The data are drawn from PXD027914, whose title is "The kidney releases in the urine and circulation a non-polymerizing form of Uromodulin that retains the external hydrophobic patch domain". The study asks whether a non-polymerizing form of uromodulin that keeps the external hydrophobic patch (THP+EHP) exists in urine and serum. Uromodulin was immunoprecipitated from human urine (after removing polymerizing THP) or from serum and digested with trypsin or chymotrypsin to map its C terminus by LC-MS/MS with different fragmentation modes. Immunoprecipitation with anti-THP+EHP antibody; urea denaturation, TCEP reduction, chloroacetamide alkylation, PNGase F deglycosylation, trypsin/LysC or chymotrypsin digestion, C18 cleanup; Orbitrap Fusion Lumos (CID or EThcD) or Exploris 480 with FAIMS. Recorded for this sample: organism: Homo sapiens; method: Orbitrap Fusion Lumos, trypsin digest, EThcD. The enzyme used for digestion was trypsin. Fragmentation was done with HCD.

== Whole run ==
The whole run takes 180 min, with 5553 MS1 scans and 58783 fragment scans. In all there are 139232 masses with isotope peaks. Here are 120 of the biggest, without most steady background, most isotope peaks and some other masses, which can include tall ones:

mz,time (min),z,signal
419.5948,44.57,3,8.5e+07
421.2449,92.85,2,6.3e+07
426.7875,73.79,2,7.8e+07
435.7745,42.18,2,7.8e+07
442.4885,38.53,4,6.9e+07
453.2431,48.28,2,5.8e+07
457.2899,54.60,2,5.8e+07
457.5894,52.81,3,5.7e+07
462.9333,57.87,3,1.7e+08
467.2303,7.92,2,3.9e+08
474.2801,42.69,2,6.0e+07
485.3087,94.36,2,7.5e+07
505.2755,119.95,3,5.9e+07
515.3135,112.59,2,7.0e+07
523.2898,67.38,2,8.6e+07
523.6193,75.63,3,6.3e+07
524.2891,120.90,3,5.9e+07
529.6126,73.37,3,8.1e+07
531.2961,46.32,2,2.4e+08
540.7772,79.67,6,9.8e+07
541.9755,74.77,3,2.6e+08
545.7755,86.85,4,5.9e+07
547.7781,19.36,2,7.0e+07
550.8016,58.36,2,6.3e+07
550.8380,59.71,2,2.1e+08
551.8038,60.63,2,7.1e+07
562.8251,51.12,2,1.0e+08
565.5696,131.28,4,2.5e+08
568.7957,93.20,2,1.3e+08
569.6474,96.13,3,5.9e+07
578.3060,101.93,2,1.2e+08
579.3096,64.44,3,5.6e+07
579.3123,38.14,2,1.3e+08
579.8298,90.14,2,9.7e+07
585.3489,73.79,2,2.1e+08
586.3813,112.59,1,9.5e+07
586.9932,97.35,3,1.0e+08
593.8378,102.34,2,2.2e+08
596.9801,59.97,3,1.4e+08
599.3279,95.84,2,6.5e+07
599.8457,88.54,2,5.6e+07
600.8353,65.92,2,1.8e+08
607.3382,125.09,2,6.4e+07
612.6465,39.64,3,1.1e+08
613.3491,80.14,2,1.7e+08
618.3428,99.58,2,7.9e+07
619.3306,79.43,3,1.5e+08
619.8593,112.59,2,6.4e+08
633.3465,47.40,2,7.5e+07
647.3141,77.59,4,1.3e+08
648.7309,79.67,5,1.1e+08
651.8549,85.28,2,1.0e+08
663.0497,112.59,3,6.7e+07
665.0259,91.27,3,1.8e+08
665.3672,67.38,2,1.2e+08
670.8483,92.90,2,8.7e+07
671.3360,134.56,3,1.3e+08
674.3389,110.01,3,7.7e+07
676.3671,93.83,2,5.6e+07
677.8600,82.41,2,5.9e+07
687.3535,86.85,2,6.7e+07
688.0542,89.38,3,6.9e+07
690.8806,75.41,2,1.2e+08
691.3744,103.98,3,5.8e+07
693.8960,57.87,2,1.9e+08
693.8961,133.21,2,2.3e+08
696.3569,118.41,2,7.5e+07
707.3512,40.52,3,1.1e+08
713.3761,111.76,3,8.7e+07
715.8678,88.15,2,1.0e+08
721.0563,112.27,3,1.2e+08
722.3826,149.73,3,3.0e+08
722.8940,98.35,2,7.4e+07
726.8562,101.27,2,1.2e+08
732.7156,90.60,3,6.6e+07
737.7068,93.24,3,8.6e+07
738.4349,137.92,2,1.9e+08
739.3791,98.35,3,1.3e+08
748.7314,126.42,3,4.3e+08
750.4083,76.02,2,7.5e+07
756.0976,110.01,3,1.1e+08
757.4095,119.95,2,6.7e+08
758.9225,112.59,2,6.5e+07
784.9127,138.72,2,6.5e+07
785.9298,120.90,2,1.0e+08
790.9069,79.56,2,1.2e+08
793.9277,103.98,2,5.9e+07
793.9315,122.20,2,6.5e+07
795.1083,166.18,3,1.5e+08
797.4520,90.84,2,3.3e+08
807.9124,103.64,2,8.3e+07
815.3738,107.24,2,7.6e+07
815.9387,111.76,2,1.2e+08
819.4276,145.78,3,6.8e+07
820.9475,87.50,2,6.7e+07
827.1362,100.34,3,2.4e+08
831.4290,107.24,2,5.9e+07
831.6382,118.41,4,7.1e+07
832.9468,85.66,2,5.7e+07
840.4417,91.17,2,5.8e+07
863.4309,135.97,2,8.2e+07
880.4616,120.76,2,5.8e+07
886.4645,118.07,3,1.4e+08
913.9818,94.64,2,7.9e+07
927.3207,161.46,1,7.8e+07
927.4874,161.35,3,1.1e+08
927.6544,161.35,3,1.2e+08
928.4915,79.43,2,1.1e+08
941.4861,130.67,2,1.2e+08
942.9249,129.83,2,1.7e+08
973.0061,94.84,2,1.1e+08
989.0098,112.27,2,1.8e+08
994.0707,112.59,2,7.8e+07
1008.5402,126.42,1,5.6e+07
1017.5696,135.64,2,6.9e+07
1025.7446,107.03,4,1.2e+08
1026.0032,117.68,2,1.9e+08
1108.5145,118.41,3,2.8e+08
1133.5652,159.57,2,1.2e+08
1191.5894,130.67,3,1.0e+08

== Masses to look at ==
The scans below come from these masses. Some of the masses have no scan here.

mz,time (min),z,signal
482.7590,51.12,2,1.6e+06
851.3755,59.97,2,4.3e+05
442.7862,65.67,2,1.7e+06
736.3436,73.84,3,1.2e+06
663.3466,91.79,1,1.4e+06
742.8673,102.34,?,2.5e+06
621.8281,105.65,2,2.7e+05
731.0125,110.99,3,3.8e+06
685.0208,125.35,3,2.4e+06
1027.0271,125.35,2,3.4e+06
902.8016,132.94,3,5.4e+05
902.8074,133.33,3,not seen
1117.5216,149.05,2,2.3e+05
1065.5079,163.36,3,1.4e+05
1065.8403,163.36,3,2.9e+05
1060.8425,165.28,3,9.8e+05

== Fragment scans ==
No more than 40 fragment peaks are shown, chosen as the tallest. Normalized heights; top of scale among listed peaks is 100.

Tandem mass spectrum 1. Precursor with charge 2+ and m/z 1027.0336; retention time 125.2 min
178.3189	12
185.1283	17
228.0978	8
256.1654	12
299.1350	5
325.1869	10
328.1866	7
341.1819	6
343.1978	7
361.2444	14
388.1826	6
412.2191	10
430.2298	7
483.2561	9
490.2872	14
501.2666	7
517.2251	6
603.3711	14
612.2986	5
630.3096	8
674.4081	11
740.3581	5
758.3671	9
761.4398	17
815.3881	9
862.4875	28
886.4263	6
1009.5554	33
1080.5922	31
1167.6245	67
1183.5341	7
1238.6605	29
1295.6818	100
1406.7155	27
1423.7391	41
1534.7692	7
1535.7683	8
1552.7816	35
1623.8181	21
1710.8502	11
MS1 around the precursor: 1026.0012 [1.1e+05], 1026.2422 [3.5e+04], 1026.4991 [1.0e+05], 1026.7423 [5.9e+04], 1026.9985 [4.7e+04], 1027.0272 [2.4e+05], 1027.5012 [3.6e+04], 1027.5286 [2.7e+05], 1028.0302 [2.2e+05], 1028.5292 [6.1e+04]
Best match: LAASSAEQGASAFTSALETLK
ID confidence: strong
Alternative assignments: none
Annotation:
1295.68: y13
1167.62: y11
1423.74: y14
1552.78: y15
1009.56: y9
1080.59: y10
1238.66: y12
862.49: y8
1406.72: y14-NH3
1623.82: y16
185.13: b2
761.44: y7
603.37: y5
490.29: y4
361.24: y3
256.17: b3
674.41: y6
1710.85: y17
412.22: b5-H2O
325.19: b4-H2O
815.39: b9
758.37: b8
483.26: b6-H2O
630.31: b7
1535.77: y15-NH3
501.27: b6
343.20: b4
1534.77: y15-H2O
430.23: b5
886.43: b10
740.36: b8-H2O
612.30: b7-H2O

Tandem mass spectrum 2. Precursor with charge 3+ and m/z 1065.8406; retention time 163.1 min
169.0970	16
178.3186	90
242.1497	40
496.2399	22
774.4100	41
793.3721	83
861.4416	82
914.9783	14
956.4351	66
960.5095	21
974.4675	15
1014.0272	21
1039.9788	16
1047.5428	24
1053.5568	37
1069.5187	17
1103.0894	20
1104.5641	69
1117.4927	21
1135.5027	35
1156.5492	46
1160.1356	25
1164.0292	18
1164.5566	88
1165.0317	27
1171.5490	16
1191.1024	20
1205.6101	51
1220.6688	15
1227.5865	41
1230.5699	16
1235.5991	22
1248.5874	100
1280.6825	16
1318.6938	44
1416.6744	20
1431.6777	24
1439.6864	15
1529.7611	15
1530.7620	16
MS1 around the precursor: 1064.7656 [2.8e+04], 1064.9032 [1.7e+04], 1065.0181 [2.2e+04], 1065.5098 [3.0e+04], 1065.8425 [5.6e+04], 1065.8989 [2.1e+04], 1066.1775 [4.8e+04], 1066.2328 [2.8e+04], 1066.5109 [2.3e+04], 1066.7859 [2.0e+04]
Best match: FTLDHADSTFLPALSM[Oxidation]GFASIYPAEYADK as its M+1 isotope
ID confidence: strong
Alternative assignments: none
Annotation:
1248.59: b11
793.37: y7
956.44: y8
1156.55: y10
1227.59: y11
1135.50: b10
1431.68: y13
496.24: y4
1117.49: b10-H2O
1416.67: b13
1069.52: y9
1530.76: b14+i
1230.57: b11-H2O
1529.76: b14

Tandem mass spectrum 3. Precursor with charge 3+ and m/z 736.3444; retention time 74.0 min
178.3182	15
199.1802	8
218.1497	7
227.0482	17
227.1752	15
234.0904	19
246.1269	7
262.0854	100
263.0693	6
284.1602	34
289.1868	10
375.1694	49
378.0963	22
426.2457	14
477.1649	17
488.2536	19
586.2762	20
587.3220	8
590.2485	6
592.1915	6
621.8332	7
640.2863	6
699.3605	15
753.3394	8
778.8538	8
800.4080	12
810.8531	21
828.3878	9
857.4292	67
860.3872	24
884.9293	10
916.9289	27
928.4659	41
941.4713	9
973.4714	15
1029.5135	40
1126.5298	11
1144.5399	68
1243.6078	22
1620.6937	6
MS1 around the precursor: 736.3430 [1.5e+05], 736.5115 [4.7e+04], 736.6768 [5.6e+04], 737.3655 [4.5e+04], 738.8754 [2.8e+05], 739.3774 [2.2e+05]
Best match: TC[Carbamidomethyl]ILVDDM[Oxidation]VDTAGTLC[Carbamidomethyl]HAAK
ID confidence: very strong
Alternative assignments: none
Annotation:
262.09: b2
1144.54: y11
857.43: y8
375.17: b3
928.47: y9
1029.51: y10
916.93: y17^2
860.39: y16^2
1243.61: y12
378.10: int. DDM[Oxidation]
810.85: y15^2
586.28: y5
234.09: a2
488.25: b4
477.16: int. VDDM[Oxidation]
973.47: y18^2
699.36: y6
227.18: int. IL
426.25: y4
800.41: y7
1126.53: y11-H2O
884.93: y17-CH4SO^2
289.19: y3
828.39: y16-CH4SO^2
941.47: y18-CH4SO^2
778.85: y15-CH4SO^2
199.18: int. IL-CO
587.32: b5
753.34: y14^2
218.15: y2
1620.69: y15
263.07: int. DM[Oxidation]

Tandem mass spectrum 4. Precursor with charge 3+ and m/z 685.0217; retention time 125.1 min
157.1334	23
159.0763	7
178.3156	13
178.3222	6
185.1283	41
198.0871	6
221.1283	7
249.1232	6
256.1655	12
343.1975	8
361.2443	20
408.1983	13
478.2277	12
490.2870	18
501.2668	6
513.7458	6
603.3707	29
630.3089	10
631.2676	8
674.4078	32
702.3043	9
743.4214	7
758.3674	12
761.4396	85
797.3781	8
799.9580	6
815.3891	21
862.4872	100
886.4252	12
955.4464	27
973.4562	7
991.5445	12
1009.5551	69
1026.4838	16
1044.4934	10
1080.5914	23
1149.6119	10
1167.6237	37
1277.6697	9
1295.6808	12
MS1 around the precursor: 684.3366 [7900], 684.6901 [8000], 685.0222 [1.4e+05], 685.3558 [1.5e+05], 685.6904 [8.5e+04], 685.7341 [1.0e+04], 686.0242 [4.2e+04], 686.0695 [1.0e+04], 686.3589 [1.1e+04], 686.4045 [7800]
Same neutral mass as scan 1, in a different charge state and at about the same time. The peaks in common include scan 1's y5, y6, y7, y8, y9, y10, y11 and y13.
Best match: LAASSAEQGASAFTSALETLK
ID confidence: very strong
Alternative assignments: none
Annotation:
862.49: y8
761.44: y7
1009.56: y9
185.13: b2
1167.62: y11
674.41: y6
603.37: y5
955.45: b11-H2O
1080.59: y10
157.13: a2
815.39: b9
361.24: y3
490.29: y4
1026.48: b12-H2O
991.54: y9-H2O
256.17: b3
1295.68: y13
886.43: b10
758.37: b8
630.31: b7
1149.61: y11-H2O
1044.49: b12
1277.67: y13-H2O
797.38: b9-H2O
343.20: b4
973.46: b11
221.13: int. FT-CO
159.08: int. AS
501.27: b6
249.12: int. FT

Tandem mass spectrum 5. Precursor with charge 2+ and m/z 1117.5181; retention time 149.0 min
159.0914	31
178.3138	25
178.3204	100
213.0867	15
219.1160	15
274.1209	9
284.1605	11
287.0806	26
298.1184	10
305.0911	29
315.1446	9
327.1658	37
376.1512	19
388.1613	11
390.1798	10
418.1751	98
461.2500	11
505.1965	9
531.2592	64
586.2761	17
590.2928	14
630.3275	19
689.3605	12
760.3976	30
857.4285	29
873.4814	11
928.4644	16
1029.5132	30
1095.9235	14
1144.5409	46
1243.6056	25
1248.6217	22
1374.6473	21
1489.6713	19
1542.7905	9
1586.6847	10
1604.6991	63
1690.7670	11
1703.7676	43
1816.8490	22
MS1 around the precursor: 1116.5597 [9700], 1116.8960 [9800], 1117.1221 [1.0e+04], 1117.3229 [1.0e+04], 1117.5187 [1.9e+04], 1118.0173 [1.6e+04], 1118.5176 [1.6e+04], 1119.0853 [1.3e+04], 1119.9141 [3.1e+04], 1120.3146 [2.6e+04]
Relative to scan 3, this peptide measures about 27.01 Da heavier. The peaks in common include that scan's y5, y8, y9, y10, y11 and y12.
Best match: [Carbamyl]-TC[Carbamidomethyl]ILVDDMVDTAGTLC[Carbamidomethyl]HAAK
ID confidence: strong
Alternative assignments: none
Annotation:
418.18: b3
531.26: b4
1604.70: y15
1144.54: y11
1703.77: y16
1029.51: y10
857.43: y8
305.09: b2
287.08: b2-H2O
1243.61: y12
1816.85: y17
1374.65: y13
630.33: b5
1489.67: y14
586.28: y5
928.46: y9
390.18: a3
1586.68: y15-H2O
274.12: int. C[Carbamidomethyl]I

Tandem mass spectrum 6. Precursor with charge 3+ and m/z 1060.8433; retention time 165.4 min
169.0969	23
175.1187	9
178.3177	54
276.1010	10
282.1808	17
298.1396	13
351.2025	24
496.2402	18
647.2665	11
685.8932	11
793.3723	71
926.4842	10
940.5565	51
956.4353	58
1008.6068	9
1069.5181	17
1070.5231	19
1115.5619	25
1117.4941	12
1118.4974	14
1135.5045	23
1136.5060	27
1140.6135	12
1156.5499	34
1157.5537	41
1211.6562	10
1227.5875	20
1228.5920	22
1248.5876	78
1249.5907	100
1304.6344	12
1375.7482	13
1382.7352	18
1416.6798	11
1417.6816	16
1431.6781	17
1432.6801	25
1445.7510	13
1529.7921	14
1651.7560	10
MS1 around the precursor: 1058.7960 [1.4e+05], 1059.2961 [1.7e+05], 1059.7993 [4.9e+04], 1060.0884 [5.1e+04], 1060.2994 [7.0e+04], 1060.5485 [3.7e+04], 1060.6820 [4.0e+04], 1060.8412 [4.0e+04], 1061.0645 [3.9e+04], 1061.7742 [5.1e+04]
Best match: FTLDHADSTFLPALSMGFASIYPAEYADK as its M+2 isotope
ID confidence: strong
Alternative assignments: none
Annotation:
1249.59: b11+i
1248.59: b11
793.37: y7
956.44: y8
1157.55: y10+i
1156.55: y10
1136.51: b10+i
1432.68: y13+i
1135.50: b10
1228.59: y11+i
1227.59: y11
1070.52: y9+i
496.24: y4
1069.52: y9
1431.68: y13
282.18: int. LPA
1417.68: b13+i
1118.50: b10-H2O+i
298.14: int. PAE
1117.49: b10-H2O
1416.68: b13
647.27: int. PAEYAD
276.10: int. SMG

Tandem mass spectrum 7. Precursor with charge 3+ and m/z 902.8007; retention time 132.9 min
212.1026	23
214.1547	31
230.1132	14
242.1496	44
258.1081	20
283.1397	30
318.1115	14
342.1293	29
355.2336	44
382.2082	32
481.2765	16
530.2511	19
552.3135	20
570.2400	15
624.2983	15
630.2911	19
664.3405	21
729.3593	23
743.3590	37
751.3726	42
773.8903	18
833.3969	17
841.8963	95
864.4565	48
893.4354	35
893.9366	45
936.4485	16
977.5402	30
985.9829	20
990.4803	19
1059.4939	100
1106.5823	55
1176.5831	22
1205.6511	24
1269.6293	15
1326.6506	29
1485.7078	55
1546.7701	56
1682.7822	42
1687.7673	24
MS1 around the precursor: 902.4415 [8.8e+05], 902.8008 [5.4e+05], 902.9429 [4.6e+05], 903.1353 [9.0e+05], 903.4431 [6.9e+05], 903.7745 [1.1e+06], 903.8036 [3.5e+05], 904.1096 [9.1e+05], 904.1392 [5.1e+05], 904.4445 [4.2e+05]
Best match: QLLPNAVVAISDPSWENHQALFEK
ID confidence: strong
Alternative assignments: none
Annotation:
1485.71: y12
355.23: b3
242.15: b2
743.36: y12^2
382.21: int. PNAV
214.15: a2
283.14: int. PNA
1687.77: y14
1176.58: y21^2
552.31: int. PNAVVA
985.98: y17^2
481.28: int. PNAVV
936.45: y16^2
Apparently also in the isolation window: QEPDEVEILSGVFEGR, 2+, precursor 902.44. Ions: b2 258.11, y6 664.34, y7 751.37, y8 864.46, y9 977.54, y10 1106.58, y11 1205.65, y14 1546.77

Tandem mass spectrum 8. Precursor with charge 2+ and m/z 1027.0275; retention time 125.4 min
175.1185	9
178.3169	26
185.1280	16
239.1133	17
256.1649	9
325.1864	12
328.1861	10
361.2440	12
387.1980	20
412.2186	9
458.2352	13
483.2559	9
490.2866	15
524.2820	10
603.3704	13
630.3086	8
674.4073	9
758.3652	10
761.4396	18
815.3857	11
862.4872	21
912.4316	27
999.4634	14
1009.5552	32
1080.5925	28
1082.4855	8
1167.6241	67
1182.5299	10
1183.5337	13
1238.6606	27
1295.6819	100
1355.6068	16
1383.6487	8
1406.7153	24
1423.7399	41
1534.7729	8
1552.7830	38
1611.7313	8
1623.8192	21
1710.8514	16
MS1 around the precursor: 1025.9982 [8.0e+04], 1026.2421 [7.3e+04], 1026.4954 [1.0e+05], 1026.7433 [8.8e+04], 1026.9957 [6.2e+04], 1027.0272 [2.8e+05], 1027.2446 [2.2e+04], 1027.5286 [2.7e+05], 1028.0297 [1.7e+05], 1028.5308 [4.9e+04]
Same neutral mass as scan 4, at another charge and at about the same time. Shared peaks include scan 4's y5, y6, y7, y8, y9, y10, y11 and y13.
Best match: LAASSAEQGASAFTSALETLK
ID confidence: very strong
Alternative assignments: none
Annotation:
1295.68: y13
1167.62: y11
1423.74: y14
1552.78: y15
1009.56: y9
1080.59: y10
1238.66: y12
1406.72: y14-NH3
862.49: y8
1623.82: y16
761.44: y7
1710.85: y17
185.13: b2
490.29: y4
603.37: y5
325.19: b4-H2O
361.24: y3
815.39: b9
758.37: b8
674.41: y6
412.22: b5-H2O
483.26: b6-H2O
256.16: b3
630.31: b7
1534.77: y15-H2O

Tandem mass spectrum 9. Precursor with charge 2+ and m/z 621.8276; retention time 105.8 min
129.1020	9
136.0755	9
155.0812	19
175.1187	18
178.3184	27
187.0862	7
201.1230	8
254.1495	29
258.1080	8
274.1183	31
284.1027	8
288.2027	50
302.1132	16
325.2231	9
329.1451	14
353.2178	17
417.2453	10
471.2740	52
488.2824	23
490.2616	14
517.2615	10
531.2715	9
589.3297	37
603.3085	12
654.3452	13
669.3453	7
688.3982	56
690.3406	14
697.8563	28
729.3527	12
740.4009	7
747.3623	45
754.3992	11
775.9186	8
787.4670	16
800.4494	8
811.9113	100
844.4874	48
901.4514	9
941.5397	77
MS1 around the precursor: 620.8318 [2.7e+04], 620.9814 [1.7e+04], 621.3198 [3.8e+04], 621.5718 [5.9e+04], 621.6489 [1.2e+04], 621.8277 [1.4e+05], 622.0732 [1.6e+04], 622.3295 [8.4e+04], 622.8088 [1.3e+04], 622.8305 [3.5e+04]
Best match: DWPGVVVSDIR
ID confidence: very strong
Alternative assignments: none
Annotation:
941.54: y9
688.40: y6
471.27: y9^2
288.20: y2
844.49: y8
589.33: y5
274.12: a2
254.15: int. PGV
155.08: int. PG
175.12: y1
353.22: int. PGVV
787.47: y7
302.11: b2
490.26: y4
284.10: b2-H2O
Apparently also in the isolation window: LLRDDRYEIYGLDIGSDAIER, 4+, precursor 621.32. Ions: y3 417.25, y4 488.28, y5 603.31, y6 690.34, y7 747.36

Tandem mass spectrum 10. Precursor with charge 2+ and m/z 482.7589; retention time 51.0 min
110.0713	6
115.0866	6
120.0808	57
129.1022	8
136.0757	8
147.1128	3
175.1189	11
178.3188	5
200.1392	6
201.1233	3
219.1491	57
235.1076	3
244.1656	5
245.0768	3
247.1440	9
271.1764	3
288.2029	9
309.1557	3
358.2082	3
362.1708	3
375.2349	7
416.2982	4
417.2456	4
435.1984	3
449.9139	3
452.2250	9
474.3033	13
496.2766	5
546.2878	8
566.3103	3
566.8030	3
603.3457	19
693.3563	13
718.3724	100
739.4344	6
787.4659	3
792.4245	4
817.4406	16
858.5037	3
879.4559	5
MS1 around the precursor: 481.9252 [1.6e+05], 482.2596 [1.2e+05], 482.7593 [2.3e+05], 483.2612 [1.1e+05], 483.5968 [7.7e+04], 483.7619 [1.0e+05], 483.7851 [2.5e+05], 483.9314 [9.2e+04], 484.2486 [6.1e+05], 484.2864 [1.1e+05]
Best match: FVDEVSIR
ID confidence: very strong
Alternative assignments: none
Annotation:
718.37: y6
219.15: a2
120.08: immonium F
603.35: y5
817.44: y7
474.30: y4
175.12: y1
288.20: y2
247.14: b2
375.23: y3
362.17: b3
245.08: int. DE
271.18: y2-NH3
358.21: y3-NH3
201.12: int. SI
Apparently also in the isolation window: KGEHLSVFEELR, 3+, precursor 481.92. Ions: y3 417.25, b4 452.23, y4 546.29, y5 693.36, y6 792.42, y7 879.46

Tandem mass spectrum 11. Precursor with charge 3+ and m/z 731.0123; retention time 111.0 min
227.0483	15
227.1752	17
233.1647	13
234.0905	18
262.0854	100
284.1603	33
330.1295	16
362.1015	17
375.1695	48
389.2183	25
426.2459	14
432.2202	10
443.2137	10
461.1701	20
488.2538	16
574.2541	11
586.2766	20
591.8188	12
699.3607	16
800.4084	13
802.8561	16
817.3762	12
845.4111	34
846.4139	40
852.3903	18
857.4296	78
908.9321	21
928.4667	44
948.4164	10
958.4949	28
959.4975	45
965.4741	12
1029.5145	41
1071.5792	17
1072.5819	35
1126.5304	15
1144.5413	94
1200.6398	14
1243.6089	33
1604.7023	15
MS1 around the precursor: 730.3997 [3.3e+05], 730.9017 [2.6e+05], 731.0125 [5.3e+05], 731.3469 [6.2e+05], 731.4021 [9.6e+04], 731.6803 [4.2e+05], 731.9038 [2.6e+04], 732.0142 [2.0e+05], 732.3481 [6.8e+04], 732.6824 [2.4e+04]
Compared with scan 3, the neutral mass is about 16.00 Da lighter. Recurring here: that scan's y5, y6, y7, y8, y9, y10, y11 and y12. Moved by the same mass, divided by the ion's charge: that scan's y15 to 1604.70, y15^2 to 802.86, y16^2 to 852.39, y17^2 to 908.93, y18^2 to 965.47.
Best match: TC[Carbamidomethyl]ILVDDMVDTAGTLC[Carbamidomethyl]HAAK
ID confidence: very strong
Alternative assignments: none
Annotation:
262.09: b2
1144.54: y11
857.43: y8
375.17: b3
928.47: y9
1029.51: y10
1243.61: y12
908.93: y17^2
586.28: y5
461.17: int. VDDM
852.39: y16^2
234.09: a2
362.10: int. DDM
227.18: int. IL
802.86: y15^2
330.13: int. VDD
699.36: y6
488.25: b4
1126.53: y11-H2O
1604.70: y15
426.25: y4
800.41: y7
817.38: b7
965.47: y18^2
443.21: int. LVDD
948.42: b8
Apparently also in the isolation window: LFQLLDGQLGEAR, 2+, precursor 730.40. Ions: b3 389.22, y4 432.22, y8 845.41, y9 958.49, y10 1071.58

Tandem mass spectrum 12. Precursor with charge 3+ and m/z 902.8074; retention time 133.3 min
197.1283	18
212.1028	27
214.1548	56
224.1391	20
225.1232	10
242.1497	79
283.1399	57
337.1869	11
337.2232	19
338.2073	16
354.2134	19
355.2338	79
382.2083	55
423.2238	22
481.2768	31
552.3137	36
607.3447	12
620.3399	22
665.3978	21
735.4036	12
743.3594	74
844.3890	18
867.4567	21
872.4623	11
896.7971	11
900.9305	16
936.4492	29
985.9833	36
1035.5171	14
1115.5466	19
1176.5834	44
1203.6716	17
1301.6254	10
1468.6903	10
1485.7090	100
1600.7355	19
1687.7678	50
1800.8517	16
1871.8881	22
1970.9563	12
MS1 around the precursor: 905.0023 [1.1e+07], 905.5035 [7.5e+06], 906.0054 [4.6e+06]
Same precursor as scan 7 and at about the same time. Recurring here: scan 7's b2, b3, y12, y12^2, y14, y16^2, y17^2 and y21^2.
Best match: QLLPNAVVAISDPSWENHQALFEK
ID confidence: strong
Alternative assignments: none
Annotation:
1485.71: y12
355.23: b3
242.15: b2
743.36: y12^2
283.14: int. PNA
214.15: a2
382.21: int. PNAV
1687.77: y14
1176.58: y21^2
552.31: int. PNAVVA
985.98: y17^2
481.28: int. PNAVV
936.45: y16^2
212.10: int. PN
1871.89: y16
620.34: b6-NH3
423.22: y3
224.14: b2-H2O
337.22: b3-H2O
1600.74: y13
1115.55: y9
844.39: y14^2
1203.67: b12-H2O
338.21: b3-NH3
900.93: y15^2
1800.85: y15
1035.52: y18^2
735.40: y6
607.34: y5
1970.96: y17
872.46: y7
896.80: precursor-H2O^3
1468.69: y12-NH3
225.12: b2-NH3
1301.63: y10

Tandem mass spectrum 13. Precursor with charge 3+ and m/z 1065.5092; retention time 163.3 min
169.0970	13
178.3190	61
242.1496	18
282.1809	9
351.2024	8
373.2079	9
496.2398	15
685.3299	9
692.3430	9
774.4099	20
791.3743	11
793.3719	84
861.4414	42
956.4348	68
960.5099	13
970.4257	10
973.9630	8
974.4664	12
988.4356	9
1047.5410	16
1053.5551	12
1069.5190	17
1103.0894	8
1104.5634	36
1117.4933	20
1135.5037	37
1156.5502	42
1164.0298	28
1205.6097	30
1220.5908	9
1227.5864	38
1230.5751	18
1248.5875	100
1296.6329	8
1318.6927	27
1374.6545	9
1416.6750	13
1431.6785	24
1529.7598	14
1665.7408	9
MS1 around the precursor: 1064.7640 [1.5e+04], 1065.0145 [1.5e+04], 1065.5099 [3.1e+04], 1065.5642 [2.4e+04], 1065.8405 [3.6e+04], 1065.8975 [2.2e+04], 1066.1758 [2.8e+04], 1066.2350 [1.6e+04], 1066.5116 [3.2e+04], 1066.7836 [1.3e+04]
Best match: FTLDHADSTFLPALSM[Oxidation]GFASIYPAEYADK
ID confidence: very strong
Alternative assignments: none
Annotation:
1248.59: b11
793.37: y7
956.43: y8
1156.55: y10
1227.59: y11
1135.50: b10
1431.68: y13
1117.49: b10-H2O
1230.58: b11-H2O
1069.52: y9
496.24: y4
1529.76: b14
169.10: int. PA
1416.68: b13
974.47: y18^2+i
970.43: b9-H2O
685.33: b6
282.18: int. LPA
1374.65: y12
1665.74: y15
988.44: b9
1220.59: a11
973.96: y18^2
Apparently also in the isolation window: LQIQYTLFNVATEQQVLTGSVSGTAEQLR, 3+, precursor 1065.56. Ions: b2 242.15, y7 774.41, y8 861.44, y9 960.51, y10 1047.54, y11 1104.56, y12 1205.61, y13 1318.69

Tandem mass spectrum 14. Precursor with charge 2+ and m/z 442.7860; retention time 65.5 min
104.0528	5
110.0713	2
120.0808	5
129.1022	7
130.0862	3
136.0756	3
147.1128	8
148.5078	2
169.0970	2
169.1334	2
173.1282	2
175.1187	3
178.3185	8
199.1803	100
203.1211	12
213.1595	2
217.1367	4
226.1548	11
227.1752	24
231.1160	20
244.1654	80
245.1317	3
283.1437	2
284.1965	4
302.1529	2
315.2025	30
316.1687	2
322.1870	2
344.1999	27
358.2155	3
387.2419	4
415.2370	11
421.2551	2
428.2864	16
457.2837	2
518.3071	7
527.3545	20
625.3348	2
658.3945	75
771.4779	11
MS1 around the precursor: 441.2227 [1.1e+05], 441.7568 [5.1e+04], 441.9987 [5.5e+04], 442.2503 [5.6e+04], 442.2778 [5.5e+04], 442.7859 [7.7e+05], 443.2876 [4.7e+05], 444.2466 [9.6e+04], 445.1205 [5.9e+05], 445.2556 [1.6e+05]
Best match: LIMVIAPK
ID confidence: weak
Alternative assignments: LLMVIAPK - weak
The I/L forms fit the peaks equally well.
Annotation (first sequence):
199.18: a2
244.17: y2
658.39: y6
315.20: y3
344.20: int. IMV
227.18: b2
231.12: int. MV
527.35: y5
428.29: y4
203.12: int. MV-CO
771.48: y7
226.15: y2-H2O
415.24: int. MVIA
147.11: y1
129.10: y1-H2O
104.05: immonium M
217.14: int. IM-CO
284.20: int. VIA
358.22: b3
245.13: int. IM
130.09: y1-NH3
169.10: int. AP
457.28: b4
213.16: int. VI

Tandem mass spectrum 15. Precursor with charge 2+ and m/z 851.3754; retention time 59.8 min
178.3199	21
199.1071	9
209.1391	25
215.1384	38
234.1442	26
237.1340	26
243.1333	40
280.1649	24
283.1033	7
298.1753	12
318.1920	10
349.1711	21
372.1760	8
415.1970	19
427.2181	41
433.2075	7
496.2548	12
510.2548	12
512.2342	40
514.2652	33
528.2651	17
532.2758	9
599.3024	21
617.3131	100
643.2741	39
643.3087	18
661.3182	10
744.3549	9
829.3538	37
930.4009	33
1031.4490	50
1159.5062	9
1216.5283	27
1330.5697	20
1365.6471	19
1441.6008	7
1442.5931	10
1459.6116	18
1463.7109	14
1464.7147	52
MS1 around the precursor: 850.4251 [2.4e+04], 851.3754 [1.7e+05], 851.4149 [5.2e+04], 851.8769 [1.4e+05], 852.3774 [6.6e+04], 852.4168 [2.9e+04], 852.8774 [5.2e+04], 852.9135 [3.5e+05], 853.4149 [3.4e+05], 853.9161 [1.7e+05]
Best match: IEENGQTTWMYDSK
ID confidence: very strong
Alternative assignments: none
Annotation:
1031.45: y8
512.23: y4
243.13: b2
643.27: y5
215.14: a2
829.35: y6
930.40: y7
1216.53: y10
234.14: y2
349.17: y3
1330.57: y11
1459.61: y12
1442.59: y12-NH3
1159.51: y9
372.18: b3
1441.60: y12-H2O

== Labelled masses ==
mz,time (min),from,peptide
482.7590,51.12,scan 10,FVDEVSIR
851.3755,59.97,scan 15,IEENGQTTWMYDSK
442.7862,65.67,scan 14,LIMVIAPK (I or L uncertain)
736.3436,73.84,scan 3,TC[Carbamidomethyl]ILVDDM[Oxidation]VDTAGTLC[Carbamidomethyl]HAAK
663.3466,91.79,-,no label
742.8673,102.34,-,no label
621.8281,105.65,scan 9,DWPGVVVSDIR
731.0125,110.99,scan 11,TC[Carbamidomethyl]ILVDDMVDTAGTLC[Carbamidomethyl]HAAK
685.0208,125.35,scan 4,LAASSAEQGASAFTSALETLK
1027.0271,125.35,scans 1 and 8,LAASSAEQGASAFTSALETLK
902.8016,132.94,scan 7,QLLPNAVVAISDPSWENHQALFEK
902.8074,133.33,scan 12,QLLPNAVVAISDPSWENHQALFEK
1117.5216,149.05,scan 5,[Carbamyl]-TC[Carbamidomethyl]ILVDDMVDTAGTLC[Carbamidomethyl]HAAK
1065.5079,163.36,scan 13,FTLDHADSTFLPALSM[Oxidation]GFASIYPAEYADK
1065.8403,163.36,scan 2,FTLDHADSTFLPALSM[Oxidation]GFASIYPAEYADK as its M+1 isotope
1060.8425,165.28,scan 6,FTLDHADSTFLPALSMGFASIYPAEYADK as its M+2 isotope